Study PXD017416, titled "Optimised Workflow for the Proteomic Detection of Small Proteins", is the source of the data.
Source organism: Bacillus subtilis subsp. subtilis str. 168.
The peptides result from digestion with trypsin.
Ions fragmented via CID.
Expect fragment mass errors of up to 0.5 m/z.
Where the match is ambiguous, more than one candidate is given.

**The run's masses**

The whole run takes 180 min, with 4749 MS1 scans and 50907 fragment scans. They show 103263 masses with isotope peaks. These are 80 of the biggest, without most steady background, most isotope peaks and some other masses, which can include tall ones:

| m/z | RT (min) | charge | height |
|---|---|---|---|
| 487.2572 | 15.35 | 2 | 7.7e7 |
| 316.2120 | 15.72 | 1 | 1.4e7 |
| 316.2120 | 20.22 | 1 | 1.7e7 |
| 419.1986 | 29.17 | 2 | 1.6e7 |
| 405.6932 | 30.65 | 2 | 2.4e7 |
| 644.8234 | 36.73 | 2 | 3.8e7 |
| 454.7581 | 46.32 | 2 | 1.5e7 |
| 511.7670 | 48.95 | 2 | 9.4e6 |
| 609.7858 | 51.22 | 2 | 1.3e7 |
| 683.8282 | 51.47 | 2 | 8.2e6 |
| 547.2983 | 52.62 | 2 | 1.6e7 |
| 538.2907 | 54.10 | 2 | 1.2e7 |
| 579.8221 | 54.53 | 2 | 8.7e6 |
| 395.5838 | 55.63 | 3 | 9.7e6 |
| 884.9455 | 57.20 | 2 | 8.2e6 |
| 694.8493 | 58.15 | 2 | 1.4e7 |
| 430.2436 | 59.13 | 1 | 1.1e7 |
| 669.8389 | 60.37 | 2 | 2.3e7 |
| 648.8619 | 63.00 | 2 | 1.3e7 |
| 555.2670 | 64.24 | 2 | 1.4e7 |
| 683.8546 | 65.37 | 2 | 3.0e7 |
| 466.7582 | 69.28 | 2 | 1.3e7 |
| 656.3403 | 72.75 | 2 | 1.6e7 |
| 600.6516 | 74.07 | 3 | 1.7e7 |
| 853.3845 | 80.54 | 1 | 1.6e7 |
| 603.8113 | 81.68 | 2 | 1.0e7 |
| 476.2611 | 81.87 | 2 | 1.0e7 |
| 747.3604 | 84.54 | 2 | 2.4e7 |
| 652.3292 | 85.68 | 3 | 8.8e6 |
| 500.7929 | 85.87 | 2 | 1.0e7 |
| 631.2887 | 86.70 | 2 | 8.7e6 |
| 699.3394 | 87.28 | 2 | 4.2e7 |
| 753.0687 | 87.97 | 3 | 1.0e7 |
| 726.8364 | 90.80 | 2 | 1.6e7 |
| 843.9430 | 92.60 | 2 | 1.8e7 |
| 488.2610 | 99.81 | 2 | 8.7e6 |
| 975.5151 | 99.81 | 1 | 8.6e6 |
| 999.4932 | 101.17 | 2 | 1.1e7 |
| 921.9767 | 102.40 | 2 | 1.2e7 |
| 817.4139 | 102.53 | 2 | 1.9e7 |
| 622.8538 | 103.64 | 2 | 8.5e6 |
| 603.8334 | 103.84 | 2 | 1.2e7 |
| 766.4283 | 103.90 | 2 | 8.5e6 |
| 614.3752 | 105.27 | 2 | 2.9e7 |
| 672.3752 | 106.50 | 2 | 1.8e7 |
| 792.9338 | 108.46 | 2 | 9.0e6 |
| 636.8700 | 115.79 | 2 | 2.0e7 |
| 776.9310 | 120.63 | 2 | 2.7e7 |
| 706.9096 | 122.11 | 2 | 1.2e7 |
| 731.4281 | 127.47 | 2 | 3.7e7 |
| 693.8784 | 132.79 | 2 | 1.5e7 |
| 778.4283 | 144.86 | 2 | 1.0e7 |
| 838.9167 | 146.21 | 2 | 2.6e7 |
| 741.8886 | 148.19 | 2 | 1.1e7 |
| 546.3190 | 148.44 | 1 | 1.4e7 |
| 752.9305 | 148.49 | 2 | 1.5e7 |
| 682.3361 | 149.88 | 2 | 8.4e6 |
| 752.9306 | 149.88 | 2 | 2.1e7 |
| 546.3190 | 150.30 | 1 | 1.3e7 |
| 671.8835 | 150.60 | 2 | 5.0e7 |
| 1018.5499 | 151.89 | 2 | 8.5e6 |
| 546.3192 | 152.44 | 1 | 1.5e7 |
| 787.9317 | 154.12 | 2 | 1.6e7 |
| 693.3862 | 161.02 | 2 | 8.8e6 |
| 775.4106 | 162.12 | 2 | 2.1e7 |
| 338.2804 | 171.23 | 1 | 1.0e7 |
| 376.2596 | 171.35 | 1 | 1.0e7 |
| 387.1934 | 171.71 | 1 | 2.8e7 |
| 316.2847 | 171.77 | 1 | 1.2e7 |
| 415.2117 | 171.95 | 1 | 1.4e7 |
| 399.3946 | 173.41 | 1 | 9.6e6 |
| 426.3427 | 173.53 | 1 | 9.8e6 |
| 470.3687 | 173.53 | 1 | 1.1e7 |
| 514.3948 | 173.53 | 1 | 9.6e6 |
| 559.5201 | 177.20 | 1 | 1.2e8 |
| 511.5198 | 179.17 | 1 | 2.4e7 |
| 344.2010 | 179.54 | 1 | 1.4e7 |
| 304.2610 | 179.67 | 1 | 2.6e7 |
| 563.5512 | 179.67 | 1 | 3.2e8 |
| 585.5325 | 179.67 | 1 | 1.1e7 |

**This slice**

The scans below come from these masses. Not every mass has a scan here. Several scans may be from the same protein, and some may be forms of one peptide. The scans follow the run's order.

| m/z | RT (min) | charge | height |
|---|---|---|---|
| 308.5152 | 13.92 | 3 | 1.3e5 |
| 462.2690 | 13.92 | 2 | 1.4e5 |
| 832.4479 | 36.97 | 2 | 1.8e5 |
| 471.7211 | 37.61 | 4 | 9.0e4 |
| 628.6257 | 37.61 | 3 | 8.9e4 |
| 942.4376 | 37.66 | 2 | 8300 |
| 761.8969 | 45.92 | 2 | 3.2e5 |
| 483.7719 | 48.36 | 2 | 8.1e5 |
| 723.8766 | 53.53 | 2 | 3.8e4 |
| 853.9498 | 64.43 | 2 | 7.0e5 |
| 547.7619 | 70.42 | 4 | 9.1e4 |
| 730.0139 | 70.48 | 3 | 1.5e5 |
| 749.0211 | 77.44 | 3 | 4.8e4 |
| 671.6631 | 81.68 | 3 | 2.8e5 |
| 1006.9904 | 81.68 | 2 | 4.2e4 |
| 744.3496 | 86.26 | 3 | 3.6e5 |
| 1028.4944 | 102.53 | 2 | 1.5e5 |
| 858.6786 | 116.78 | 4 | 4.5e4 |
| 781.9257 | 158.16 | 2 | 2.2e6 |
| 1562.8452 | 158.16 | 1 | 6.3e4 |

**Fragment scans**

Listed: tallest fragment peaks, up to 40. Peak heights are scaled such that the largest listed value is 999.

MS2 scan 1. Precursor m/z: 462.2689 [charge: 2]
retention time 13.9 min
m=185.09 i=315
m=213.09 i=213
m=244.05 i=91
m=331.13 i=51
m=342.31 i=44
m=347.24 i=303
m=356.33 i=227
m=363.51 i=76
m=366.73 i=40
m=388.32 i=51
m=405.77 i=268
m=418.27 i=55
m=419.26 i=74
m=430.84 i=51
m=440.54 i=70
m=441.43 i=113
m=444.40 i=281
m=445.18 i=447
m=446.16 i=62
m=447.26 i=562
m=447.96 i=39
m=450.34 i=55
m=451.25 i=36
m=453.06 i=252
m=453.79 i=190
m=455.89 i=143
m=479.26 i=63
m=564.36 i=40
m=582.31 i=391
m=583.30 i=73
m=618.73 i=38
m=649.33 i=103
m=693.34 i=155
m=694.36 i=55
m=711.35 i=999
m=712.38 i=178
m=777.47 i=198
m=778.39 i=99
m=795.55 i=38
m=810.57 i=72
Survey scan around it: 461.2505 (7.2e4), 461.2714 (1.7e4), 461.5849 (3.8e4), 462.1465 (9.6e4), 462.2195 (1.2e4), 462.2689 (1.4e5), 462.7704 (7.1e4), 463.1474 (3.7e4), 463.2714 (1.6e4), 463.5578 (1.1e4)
Ion assignments: 185.09 a2 | 213.09 b2 | 342.31 b3 | 347.24 y6-H2O++ | 356.33 y6++ | 388.32 y3 | 405.77 y7++ | 445.18 y4 | 446.16 y4 isotope | 453.06 precursor-H2O++ | 479.26 b4 | 564.36 y5-H2O | 582.31 y5 | 583.30 y5 isotope | 649.33 b6 | 693.34 y6-H2O | 711.35 y6 | 712.38 y6 isotope | 777.47 b7 | 778.39 b7 isotope | 810.57 y7
Interpretation: LVEHGLQK 99%
Protein: Surfactin synthase subunit 2 (srfAB, Q04747)

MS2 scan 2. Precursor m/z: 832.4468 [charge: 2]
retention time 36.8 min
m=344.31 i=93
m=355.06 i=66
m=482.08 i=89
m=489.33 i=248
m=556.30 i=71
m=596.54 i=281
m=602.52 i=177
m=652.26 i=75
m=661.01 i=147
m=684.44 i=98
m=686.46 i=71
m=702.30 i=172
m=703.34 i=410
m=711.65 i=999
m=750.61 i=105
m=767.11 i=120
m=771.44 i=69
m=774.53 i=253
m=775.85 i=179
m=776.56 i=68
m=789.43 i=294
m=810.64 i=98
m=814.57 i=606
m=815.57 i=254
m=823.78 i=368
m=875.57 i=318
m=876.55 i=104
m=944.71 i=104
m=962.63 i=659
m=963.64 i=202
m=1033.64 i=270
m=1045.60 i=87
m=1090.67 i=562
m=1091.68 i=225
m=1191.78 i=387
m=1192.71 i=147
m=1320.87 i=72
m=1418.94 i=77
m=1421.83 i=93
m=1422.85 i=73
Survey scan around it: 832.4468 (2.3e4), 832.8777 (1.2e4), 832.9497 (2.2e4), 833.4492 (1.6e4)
Ion assignments: 344.31 b3 | 482.08 y9++ | 489.33 y4 | 556.30 b5-H2O | 596.54 y12++ | 602.52 y5 | 661.01 y13++ | 684.44 b7-H2O | 686.46 y6-NH3 | 702.30 b7 | 703.34 y6 | 711.65 y14++ | 767.11 y15-H2O++ | 771.44 b8-H2O | 774.53 y7 | 775.85 y15++ | 789.43 b8 | 823.78 precursor-H2O++ | 875.57 y8 | 876.55 y8 isotope | 962.63 y9 | 963.64 y9 isotope | 1033.64 y10 | 1090.67 y11 | 1091.68 y11 isotope | 1191.78 y12 | 1192.71 y12 isotope | 1320.87 y13 | 1418.94 b14 | 1421.83 y14 | 1422.85 y14 isotope
Interpretation: IETETGASTATISRVK 99%
Protein: Uncharacterized protein YerC (yerC, Q7BVT7)

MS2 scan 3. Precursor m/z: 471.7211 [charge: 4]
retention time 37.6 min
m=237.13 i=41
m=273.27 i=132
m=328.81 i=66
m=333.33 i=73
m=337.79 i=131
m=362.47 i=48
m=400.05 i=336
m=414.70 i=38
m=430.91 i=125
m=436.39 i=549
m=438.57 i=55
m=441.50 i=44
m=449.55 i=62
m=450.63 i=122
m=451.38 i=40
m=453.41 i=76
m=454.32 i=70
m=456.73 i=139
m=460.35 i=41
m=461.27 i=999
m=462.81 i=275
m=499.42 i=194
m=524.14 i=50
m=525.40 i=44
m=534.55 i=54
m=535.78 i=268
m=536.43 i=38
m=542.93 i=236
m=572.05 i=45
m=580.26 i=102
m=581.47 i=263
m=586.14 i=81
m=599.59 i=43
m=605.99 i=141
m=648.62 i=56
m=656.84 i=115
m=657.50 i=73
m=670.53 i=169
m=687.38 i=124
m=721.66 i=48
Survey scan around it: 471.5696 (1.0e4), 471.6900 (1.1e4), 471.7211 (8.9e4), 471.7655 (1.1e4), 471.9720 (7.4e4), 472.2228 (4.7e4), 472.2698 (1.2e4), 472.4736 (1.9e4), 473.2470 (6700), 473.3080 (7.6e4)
Ion assignments: 273.27 y4++ | 337.79 y5++ | 400.05 y10+++ | 430.91 y7++ | 499.42 y8++ | 535.78 y13+++ | 542.93 y9++ | 580.26 b14+++ | 581.47 y14+++ | 599.59 y10++ | 605.99 b10++ | 656.84 y11++ | 670.53 b11++ | 687.38 b5
Interpretation: [Carbamyl]-VHYEDISHADENRQK 70%
Protein: Surfactin synthase subunit 2 (srfAB, Q04747), if the peptide is right

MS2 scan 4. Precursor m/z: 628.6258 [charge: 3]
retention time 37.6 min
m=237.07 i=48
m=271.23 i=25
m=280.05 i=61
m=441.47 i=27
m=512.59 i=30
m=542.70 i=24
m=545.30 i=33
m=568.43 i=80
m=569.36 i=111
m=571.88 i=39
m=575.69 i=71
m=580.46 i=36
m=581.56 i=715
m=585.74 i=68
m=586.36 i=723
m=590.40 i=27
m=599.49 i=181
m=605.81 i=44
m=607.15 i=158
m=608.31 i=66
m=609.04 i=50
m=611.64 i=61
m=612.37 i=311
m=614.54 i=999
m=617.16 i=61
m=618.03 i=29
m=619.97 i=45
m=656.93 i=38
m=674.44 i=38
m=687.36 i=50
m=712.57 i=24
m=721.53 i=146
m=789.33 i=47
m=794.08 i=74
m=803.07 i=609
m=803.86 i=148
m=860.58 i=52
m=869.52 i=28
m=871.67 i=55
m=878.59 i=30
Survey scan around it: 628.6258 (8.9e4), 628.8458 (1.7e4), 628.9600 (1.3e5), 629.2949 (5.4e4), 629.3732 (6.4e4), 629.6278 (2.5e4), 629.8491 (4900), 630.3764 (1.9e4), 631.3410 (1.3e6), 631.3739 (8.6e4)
Ion assignments: 280.05 b2 | 542.70 y9++ | 545.30 y4 | 581.56 y14+++ | 599.49 y10++ | 605.81 b10++ | 656.93 y11++ | 674.44 y5 | 687.36 b5 | 721.53 y12++ | 789.33 y6 | 803.07 y13++ | 871.67 y14++
Interpretation: [Carbamyl]-VHYEDISHADENRQK 85%
Protein: Surfactin synthase subunit 2 (srfAB, Q04747)

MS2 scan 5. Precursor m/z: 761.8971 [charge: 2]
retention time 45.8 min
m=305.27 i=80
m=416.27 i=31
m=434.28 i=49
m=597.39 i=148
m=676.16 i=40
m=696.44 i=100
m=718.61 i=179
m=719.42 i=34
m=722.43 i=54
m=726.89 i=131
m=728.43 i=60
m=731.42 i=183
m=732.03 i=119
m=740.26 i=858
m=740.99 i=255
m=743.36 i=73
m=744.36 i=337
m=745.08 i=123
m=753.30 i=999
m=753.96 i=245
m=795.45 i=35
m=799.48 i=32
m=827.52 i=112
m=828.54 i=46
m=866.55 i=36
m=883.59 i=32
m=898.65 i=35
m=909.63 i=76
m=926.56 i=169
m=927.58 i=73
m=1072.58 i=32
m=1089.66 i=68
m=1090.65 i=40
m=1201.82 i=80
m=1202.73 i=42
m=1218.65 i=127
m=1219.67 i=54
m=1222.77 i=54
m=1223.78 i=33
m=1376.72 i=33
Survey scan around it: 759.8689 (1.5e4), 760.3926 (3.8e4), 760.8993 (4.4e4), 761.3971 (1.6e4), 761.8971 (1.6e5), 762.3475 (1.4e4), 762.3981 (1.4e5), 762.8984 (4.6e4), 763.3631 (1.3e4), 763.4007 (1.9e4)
Ion assignments: 305.27 y3 | 416.27 y4-H2O | 434.28 y4 | 597.39 y5 | 696.44 y6 | 728.43 b7 | 753.30 precursor-H2O++ | 795.45 y7 | 799.48 a8 | 827.52 b8 | 828.54 b8 isotope | 866.55 y8 | 898.65 a9 | 909.63 b9-NH3 | 926.56 b9 | 927.58 b9 isotope | 1072.58 b10-NH3 | 1089.66 b10 | 1090.65 b10 isotope | 1218.65 b11 | 1219.67 b11 isotope | 1222.77 y12 | 1223.78 y12 isotope | 1376.72 b13
Interpretation: [Carbamyl]-RTPASTAVVYEGTK 75%
Protein: Surfactin synthase subunit 2 (srfAB, Q04747), if the peptide is right

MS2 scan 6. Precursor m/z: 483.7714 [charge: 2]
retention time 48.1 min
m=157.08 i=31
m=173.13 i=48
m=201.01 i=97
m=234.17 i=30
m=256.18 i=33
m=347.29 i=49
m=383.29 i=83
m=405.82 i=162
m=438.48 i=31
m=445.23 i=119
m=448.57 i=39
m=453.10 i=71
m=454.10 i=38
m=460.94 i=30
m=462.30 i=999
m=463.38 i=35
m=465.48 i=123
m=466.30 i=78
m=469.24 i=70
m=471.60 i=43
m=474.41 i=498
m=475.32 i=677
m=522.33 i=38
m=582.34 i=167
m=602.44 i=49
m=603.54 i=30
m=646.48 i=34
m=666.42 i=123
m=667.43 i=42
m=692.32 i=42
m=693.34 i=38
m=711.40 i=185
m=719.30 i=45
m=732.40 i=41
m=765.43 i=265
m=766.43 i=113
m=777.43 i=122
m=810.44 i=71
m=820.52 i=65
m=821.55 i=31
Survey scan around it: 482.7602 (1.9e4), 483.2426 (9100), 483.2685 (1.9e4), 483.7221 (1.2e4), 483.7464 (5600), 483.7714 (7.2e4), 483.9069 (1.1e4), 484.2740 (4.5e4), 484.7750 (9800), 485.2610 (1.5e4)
Compared with scan 1, the neutral mass is about 43.01 Da heavier. The peaks in common include that scan's y4, y5, y6, y7 and y7++. Moved by the same mass: that scan's b2 to 256.18, b4 to 522.33, b6 to 692.32, b7 to 820.52.
Ion assignments: 157.08 b1 | 256.18 b2 | 405.82 y7++ | 445.23 y4 | 474.41 precursor-H2O++ | 522.33 b4 | 582.34 y5 | 692.32 b6 | 711.40 y6 | 810.44 y7 | 820.52 b7 | 821.55 b7 isotope
Interpretation: [Carbamyl]-LVEHGLQK 85%
Protein: Surfactin synthase subunit 2 (srfAB, Q04747)

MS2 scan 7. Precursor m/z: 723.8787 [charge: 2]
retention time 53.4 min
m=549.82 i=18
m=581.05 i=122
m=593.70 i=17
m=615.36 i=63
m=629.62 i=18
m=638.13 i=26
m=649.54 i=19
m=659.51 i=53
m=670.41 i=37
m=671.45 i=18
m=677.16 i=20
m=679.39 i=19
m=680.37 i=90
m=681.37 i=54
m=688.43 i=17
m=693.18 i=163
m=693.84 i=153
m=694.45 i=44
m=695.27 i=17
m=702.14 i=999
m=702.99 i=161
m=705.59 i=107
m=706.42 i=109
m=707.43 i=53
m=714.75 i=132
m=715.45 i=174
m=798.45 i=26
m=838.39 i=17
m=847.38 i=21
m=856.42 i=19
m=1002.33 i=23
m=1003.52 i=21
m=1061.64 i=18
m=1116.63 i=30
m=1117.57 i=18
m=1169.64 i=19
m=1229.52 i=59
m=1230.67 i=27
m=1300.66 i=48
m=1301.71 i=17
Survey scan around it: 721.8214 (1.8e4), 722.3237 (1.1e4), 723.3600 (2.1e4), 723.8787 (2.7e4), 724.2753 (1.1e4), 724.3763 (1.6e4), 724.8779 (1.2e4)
Ion assignments: 581.05 y10++ | 615.36 b10++ | 670.41 b5 | 671.45 b5 isotope | 714.75 precursor-H2O++ | 798.45 b6 | 1002.33 b8 | 1116.63 b9 | 1117.57 b9 isotope | 1229.52 b10 | 1230.67 b10 isotope | 1300.66 b11 | 1301.71 b11 isotope
Interpretation: [Carbamyl]-QDVQRQGFNLAK 85%
Protein: Surfactin synthase subunit 2 (srfAB, Q04747)

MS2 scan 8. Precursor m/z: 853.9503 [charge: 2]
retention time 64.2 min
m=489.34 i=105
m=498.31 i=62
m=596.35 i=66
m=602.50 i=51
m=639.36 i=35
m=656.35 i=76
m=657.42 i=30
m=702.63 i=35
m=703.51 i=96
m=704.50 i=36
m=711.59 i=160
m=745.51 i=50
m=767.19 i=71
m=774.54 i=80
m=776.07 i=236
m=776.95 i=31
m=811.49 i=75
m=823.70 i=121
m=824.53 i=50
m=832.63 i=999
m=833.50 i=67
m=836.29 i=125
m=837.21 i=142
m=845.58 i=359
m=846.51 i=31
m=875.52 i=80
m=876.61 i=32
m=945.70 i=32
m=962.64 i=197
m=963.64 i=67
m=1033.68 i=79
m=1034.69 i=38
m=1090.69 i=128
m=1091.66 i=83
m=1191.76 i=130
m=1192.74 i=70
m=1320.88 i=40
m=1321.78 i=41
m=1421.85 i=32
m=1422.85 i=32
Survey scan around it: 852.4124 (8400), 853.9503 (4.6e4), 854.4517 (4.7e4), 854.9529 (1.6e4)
Compared with scan 2, the neutral mass is about 43.01 Da heavier. The peaks in common include that scan's y10, y11, y12, y12++, y13, y14, y14++ and y15++. Moved by the same mass: that scan's b7 to 745.51, b8 to 832.63.
Ion assignments: 489.34 y4 | 498.31 b4-H2O | 596.35 y12++ | 602.50 y5 | 656.35 b6-H2O | 657.42 b6-H2O isotope | 703.51 y6 | 704.50 y6 isotope | 711.59 y14++ | 745.51 b7 | 774.54 y7 | 776.07 y15++ | 832.63 b8 | 833.50 b8 isotope | 875.52 y8 | 876.61 y8 isotope | 945.70 y9-NH3 | 962.64 y9 | 963.64 y9 isotope | 1033.68 y10 | 1034.69 y10 isotope | 1090.69 y11 | 1091.66 y11 isotope | 1191.76 y12 | 1192.74 y12 isotope | 1320.88 y13 | 1321.78 y13 isotope | 1421.85 y14 | 1422.85 y14 isotope
Interpretation: [Carbamyl]-IETETGASTATISRVK 85%
Protein: Uncharacterized protein YerC (yerC, Q7BVT7)

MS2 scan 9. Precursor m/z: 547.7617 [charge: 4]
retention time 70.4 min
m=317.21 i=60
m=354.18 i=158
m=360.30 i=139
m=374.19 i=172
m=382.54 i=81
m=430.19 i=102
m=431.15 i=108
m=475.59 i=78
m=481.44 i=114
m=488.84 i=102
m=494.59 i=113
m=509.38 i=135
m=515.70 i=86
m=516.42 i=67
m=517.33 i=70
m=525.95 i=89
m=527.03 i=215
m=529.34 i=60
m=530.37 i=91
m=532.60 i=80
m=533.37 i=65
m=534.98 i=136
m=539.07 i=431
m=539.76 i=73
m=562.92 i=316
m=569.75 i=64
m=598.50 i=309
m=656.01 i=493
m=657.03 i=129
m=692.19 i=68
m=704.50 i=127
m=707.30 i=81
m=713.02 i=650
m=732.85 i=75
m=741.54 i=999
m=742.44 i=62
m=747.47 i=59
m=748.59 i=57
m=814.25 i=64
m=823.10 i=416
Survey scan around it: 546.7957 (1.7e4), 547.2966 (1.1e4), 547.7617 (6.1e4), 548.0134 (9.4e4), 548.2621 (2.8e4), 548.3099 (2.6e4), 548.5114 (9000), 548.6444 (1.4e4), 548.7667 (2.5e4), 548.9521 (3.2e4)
Ion assignments: 317.21 b2 | 354.18 b5++ | 382.54 b6++ | 430.19 b3 | 481.44 y8++ | 517.33 y4 | 562.92 y9++ | 598.50 y10++ | 656.01 y11++ | 707.30 b5 | 713.02 y12++ | 741.54 y13++ | 747.47 b6-NH3 | 823.10 y14++
Interpretation: RC[Carbamidomethyl]LNYGNDAYEMALDRVK 99%
Protein: Uncharacterized protein YerC (yerC, Q7BVT7)

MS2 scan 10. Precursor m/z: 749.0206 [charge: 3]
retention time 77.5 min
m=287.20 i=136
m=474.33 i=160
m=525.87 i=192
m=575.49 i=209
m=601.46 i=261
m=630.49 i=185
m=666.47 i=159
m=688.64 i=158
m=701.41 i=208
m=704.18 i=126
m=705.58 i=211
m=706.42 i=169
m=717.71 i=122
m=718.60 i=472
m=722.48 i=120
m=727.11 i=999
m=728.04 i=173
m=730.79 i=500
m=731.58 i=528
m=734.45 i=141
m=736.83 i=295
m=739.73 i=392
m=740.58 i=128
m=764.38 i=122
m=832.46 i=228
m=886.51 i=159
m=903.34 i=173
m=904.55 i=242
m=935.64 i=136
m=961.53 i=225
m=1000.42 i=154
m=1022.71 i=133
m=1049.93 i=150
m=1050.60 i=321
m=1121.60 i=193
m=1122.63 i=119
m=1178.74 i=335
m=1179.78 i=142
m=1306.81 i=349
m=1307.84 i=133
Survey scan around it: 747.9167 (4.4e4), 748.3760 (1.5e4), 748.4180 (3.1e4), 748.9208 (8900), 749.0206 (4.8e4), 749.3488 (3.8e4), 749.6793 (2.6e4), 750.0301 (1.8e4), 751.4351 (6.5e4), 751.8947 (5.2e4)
Ion assignments: 525.87 b8++ | 601.46 b4 | 630.49 y5 | 701.41 y6 | 764.38 b5 | 832.46 y7 | 935.64 b7 | 961.53 y8 | 1000.42 b16++ | 1049.93 b17++ | 1121.60 b9 | 1122.63 b9 isotope
Interpretation: [Carbamidomethyl]-RC[Carbamidomethyl]LNYGNDAYEMALDRVK 65%
Protein: Uncharacterized protein YerC (yerC, Q7BVT7), if the peptide is right

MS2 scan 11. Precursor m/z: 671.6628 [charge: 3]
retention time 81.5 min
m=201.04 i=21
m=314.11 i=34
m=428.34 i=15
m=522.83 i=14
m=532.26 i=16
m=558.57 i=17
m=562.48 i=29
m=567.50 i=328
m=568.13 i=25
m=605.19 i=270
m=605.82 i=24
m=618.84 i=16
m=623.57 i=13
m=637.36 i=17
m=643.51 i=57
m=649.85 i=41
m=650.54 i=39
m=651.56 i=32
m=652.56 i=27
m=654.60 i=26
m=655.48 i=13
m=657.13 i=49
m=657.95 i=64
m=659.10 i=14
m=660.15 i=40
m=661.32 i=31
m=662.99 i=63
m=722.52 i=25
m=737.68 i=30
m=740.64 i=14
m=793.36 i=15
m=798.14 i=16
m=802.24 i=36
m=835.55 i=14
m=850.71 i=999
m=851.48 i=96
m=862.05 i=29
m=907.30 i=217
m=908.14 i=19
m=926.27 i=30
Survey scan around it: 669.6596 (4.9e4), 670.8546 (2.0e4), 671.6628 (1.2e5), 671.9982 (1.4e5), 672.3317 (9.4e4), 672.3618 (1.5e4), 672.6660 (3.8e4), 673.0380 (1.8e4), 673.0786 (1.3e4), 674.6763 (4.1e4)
Ion assignments: 201.04 b2 | 314.11 b3 | 567.50 y15+++ | 605.19 y16+++ | 643.51 y11++ | 737.68 y13++ | 850.71 y15++ | 907.30 y16++
Interpretation: AELPEGMAVHQVFEEQAK 90%
Protein: Surfactin synthase subunit 2 (srfAB, Q04747)

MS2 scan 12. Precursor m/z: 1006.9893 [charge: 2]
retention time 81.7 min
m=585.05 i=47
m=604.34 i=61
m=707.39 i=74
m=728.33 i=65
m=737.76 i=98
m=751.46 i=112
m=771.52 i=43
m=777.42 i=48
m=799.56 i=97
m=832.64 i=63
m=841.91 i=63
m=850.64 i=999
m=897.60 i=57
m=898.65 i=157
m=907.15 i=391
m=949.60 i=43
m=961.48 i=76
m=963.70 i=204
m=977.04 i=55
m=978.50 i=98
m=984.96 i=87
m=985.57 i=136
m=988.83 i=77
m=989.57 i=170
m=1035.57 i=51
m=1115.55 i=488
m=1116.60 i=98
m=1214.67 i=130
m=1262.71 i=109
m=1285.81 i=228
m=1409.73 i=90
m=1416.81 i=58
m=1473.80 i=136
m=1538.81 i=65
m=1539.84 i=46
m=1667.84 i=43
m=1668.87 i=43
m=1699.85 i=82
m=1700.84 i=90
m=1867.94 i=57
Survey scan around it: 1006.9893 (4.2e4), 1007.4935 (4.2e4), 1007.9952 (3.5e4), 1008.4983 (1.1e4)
Ion assignments: 604.34 y5 | 728.33 b7 | 737.76 y13++ | 751.46 y6 | 771.52 a8 | 799.56 b8 | 832.64 y7-H2O | 850.64 y7 or y15++ | 898.65 b9 or b16++ | 907.15 y16++ | 961.48 y8-NH3 | 978.50 y8 | 1035.57 b10 | 1115.55 y9 | 1116.60 y9 isotope | 1214.67 y10 | 1262.71 b12 | 1285.81 y11 | 1409.73 b13 | 1416.81 y12 | 1473.80 y13 | 1538.81 b14 | 1539.84 b14 isotope | 1667.84 b15 | 1668.87 b15 isotope | 1699.85 y15 | 1700.84 y15 isotope
Interpretation: AELPEGMAVHQVFEEQAK 99%
Protein: Surfactin synthase subunit 2 (srfAB, Q04747)

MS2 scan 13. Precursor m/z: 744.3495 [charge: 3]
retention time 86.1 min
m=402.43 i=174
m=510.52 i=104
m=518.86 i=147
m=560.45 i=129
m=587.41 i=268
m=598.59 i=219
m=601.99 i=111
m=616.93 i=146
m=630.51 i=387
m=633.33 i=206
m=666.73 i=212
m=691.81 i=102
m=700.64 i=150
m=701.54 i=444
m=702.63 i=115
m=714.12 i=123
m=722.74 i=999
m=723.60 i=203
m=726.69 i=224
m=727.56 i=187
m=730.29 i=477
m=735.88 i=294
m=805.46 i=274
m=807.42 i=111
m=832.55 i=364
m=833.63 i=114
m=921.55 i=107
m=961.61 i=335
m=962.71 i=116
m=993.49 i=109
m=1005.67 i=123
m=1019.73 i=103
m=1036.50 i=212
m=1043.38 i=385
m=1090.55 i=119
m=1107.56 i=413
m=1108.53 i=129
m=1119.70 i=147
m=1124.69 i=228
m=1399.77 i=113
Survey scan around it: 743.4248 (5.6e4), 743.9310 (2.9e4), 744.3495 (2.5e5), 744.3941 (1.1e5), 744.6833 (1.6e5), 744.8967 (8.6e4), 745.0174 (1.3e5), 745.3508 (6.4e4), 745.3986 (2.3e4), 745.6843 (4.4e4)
Ion assignments: 402.43 y3 | 518.86 b8++ | 587.41 b4 | 598.59 y10++ | 630.51 y5 | 700.64 b11++ | 701.54 y6 | 702.63 y6 isotope | 807.42 b6 | 832.55 y7 | 833.63 y7 isotope | 921.55 b7 | 961.61 y8 | 962.71 y8 isotope | 993.49 b16++ | 1036.50 b8 | 1043.38 b17++ | 1090.55 b9-NH3 | 1107.56 b9 | 1108.53 b9 isotope | 1124.69 y9 | 1399.77 b11
Interpretation: [Carbamyl]-RC[Carbamidomethyl]LNYGNDAYEMALDRVK 75%
Protein: Uncharacterized protein YerC (yerC, Q7BVT7), if the peptide is right

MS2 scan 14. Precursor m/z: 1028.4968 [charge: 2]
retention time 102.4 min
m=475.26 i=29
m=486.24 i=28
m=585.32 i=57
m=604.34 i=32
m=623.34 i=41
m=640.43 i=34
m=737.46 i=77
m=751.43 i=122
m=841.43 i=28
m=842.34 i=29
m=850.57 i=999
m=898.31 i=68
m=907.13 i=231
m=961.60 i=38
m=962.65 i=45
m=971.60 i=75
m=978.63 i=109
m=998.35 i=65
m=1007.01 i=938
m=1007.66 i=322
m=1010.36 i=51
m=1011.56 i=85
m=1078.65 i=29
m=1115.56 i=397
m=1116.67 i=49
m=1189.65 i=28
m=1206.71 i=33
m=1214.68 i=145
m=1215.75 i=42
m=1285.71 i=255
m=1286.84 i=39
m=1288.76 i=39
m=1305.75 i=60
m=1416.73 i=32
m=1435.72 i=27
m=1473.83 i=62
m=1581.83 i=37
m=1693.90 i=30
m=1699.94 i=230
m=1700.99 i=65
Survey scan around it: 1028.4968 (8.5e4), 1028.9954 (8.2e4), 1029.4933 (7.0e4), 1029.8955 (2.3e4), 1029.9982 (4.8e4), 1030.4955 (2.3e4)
Relative to scan 12, the neutral mass is about 43.01 Da heavier. Shared peaks include scan 12's y9, y10, y11, y12, y13, y13++, y15 and y16++. Moved by the same mass: that scan's b8 to 842.34, b10 to 1078.65, b12 to 1305.75, b14 to 1581.83.
Ion assignments: 475.26 y4 | 604.34 y5 | 623.34 b6-NH3 | 640.43 b6 | 737.46 y13++ | 751.43 y6 | 842.34 b8 | 850.57 y7 | 907.13 y16++ | 961.60 y8-NH3 | 962.65 y17-H2O++ | 971.60 y17++ | 978.63 y8 | 1078.65 b10 | 1115.56 y9 | 1116.67 y9 isotope | 1189.65 b11-NH3 | 1206.71 b11 | 1214.68 y10 | 1215.75 y10 isotope | 1285.71 y11 | 1286.84 y11 isotope | 1288.76 b12-NH3 | 1305.75 b12 | 1416.73 y12 | 1435.72 b13-NH3 | 1473.83 y13 | 1581.83 b14 | 1693.90 b15-NH3 | 1699.94 y15 | 1700.99 y15 isotope
Interpretation: [Carbamyl]-AELPEGMAVHQVFEEQAK 70%
Protein: Surfactin synthase subunit 2 (srfAB, Q04747), if the peptide is right

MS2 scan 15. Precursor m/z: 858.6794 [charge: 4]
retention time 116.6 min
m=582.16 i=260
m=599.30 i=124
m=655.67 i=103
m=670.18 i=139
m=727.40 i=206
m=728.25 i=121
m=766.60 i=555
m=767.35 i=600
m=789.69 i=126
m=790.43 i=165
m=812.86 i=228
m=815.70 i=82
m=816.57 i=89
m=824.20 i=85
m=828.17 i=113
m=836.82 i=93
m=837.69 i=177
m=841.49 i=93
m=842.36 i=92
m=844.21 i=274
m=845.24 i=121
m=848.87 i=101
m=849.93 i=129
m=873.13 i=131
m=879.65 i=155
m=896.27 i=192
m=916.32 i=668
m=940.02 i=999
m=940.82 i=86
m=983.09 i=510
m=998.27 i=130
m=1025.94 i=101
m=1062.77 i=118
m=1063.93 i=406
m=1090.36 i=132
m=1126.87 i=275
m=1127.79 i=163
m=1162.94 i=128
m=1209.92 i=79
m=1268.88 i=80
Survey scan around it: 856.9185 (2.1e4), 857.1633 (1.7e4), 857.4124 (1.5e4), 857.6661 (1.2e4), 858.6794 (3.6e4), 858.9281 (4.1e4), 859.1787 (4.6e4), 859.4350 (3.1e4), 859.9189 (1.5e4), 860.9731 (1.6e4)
Ion assignments: 582.16 y11++ | 599.30 b5-NH3 | 655.67 y18+++ | 766.60 y7 | 789.69 y21+++ | 812.86 y15++ or b13++ | 816.57 b7 | 844.21 y22+++ | 873.13 y23+++ | 879.65 y8 | 1025.94 y27+++ | 1063.93 y28+++ | 1162.94 y11
Interpretation: QDNEEAESYWSERLAGFEQPSVLPGRLPVK 90%
Protein: Surfactin synthase subunit 2 (srfAB, Q04747)

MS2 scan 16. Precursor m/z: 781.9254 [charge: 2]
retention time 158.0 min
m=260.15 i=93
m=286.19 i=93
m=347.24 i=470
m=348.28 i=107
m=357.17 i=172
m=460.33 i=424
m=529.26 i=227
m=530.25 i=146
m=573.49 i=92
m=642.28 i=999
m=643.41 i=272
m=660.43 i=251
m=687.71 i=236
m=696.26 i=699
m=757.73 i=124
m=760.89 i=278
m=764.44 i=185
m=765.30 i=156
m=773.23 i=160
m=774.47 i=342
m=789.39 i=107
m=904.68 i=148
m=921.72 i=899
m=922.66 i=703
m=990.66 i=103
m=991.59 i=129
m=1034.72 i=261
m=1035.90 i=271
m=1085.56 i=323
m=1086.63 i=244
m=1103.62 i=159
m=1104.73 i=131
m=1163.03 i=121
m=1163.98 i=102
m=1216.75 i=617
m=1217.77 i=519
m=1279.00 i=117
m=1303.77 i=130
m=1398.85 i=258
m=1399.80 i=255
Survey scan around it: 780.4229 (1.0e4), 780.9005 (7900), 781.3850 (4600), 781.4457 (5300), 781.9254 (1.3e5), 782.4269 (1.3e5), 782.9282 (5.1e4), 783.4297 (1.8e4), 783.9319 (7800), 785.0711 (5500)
Ion assignments: 260.15 y2 | 286.19 b2 | 347.24 y3 | 460.33 y4 | 529.26 b4 | 573.49 y5 | 642.28 b5 | 660.43 y6 | 696.26 y12++ | 773.23 precursor-H2O++ | 774.47 y7 | 789.39 b6 | 921.72 y8 | 1034.72 y9 | 1085.56 b9-H2O | 1086.63 b9-H2O isotope | 1103.62 b9 | 1104.73 b9 isotope | 1216.75 b10 | 1217.77 b10 isotope | 1303.77 b11 | 1398.85 b12-H2O | 1399.80 b12-H2O isotope
Interpretation: [Carbamyl]-ELDQLFNSILSLK 90%
Protein: Uncharacterized protein YerC (yerC, Q7BVT7)

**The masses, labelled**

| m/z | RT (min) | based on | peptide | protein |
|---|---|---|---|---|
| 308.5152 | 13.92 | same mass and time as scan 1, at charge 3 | LVEHGLQK | srfAB |
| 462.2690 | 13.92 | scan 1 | LVEHGLQK | srfAB |
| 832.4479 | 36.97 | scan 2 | IETETGASTATISRVK | yerC |
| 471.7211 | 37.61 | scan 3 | [Carbamyl]-VHYEDISHADENRQK (uncertain) | srfAB, if the peptide is right |
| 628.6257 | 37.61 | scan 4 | [Carbamyl]-VHYEDISHADENRQK | srfAB |
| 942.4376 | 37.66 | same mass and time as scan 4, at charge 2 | [Carbamyl]-VHYEDISHADENRQK | srfAB |
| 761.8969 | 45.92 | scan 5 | [Carbamyl]-RTPASTAVVYEGTK (uncertain) | srfAB, if the peptide is right |
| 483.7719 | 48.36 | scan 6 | [Carbamyl]-LVEHGLQK | srfAB |
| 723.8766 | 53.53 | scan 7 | [Carbamyl]-QDVQRQGFNLAK | srfAB |
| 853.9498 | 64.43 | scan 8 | [Carbamyl]-IETETGASTATISRVK | yerC |
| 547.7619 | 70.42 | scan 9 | RC[Carbamidomethyl]LNYGNDAYEMALDRVK | yerC |
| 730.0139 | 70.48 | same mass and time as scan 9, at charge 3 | RC[Carbamidomethyl]LNYGNDAYEMALDRVK | yerC |
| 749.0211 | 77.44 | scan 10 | [Carbamidomethyl]-RC[Carbamidomethyl]LNYGNDAYEMALDRVK (uncertain) | yerC, if the peptide is right |
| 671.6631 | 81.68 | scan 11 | AELPEGMAVHQVFEEQAK | srfAB |
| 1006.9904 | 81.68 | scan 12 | AELPEGMAVHQVFEEQAK | srfAB |
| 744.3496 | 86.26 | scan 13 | [Carbamyl]-RC[Carbamidomethyl]LNYGNDAYEMALDRVK (uncertain) | yerC, if the peptide is right |
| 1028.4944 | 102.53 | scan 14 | [Carbamyl]-AELPEGMAVHQVFEEQAK (uncertain) | srfAB, if the peptide is right |
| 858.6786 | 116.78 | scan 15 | QDNEEAESYWSERLAGFEQPSVLPGRLPVK | srfAB |
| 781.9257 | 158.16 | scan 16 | [Carbamyl]-ELDQLFNSILSLK | yerC |
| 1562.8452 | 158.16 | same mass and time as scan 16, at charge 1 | [Carbamyl]-ELDQLFNSILSLK | yerC |

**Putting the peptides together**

- Scans 1, 4, 6, 7, 11, 12 and 15: 5 peptides of Surfactin synthase subunit 2 (srfAB, Q04747). These scans cover residues 87-101, 109-120, 190-219, 459-476 and 507-514 of its 3583 residues. Scans 3, 5 and 14 may belong here too.
- Scans 2, 8, 9 and 16: 3 peptides of Uncharacterized protein YerC (yerC, Q7BVT7). These scans cover residues 10-22 and 62-95 of its 104 residues. Scans 10 and 13 may belong here too.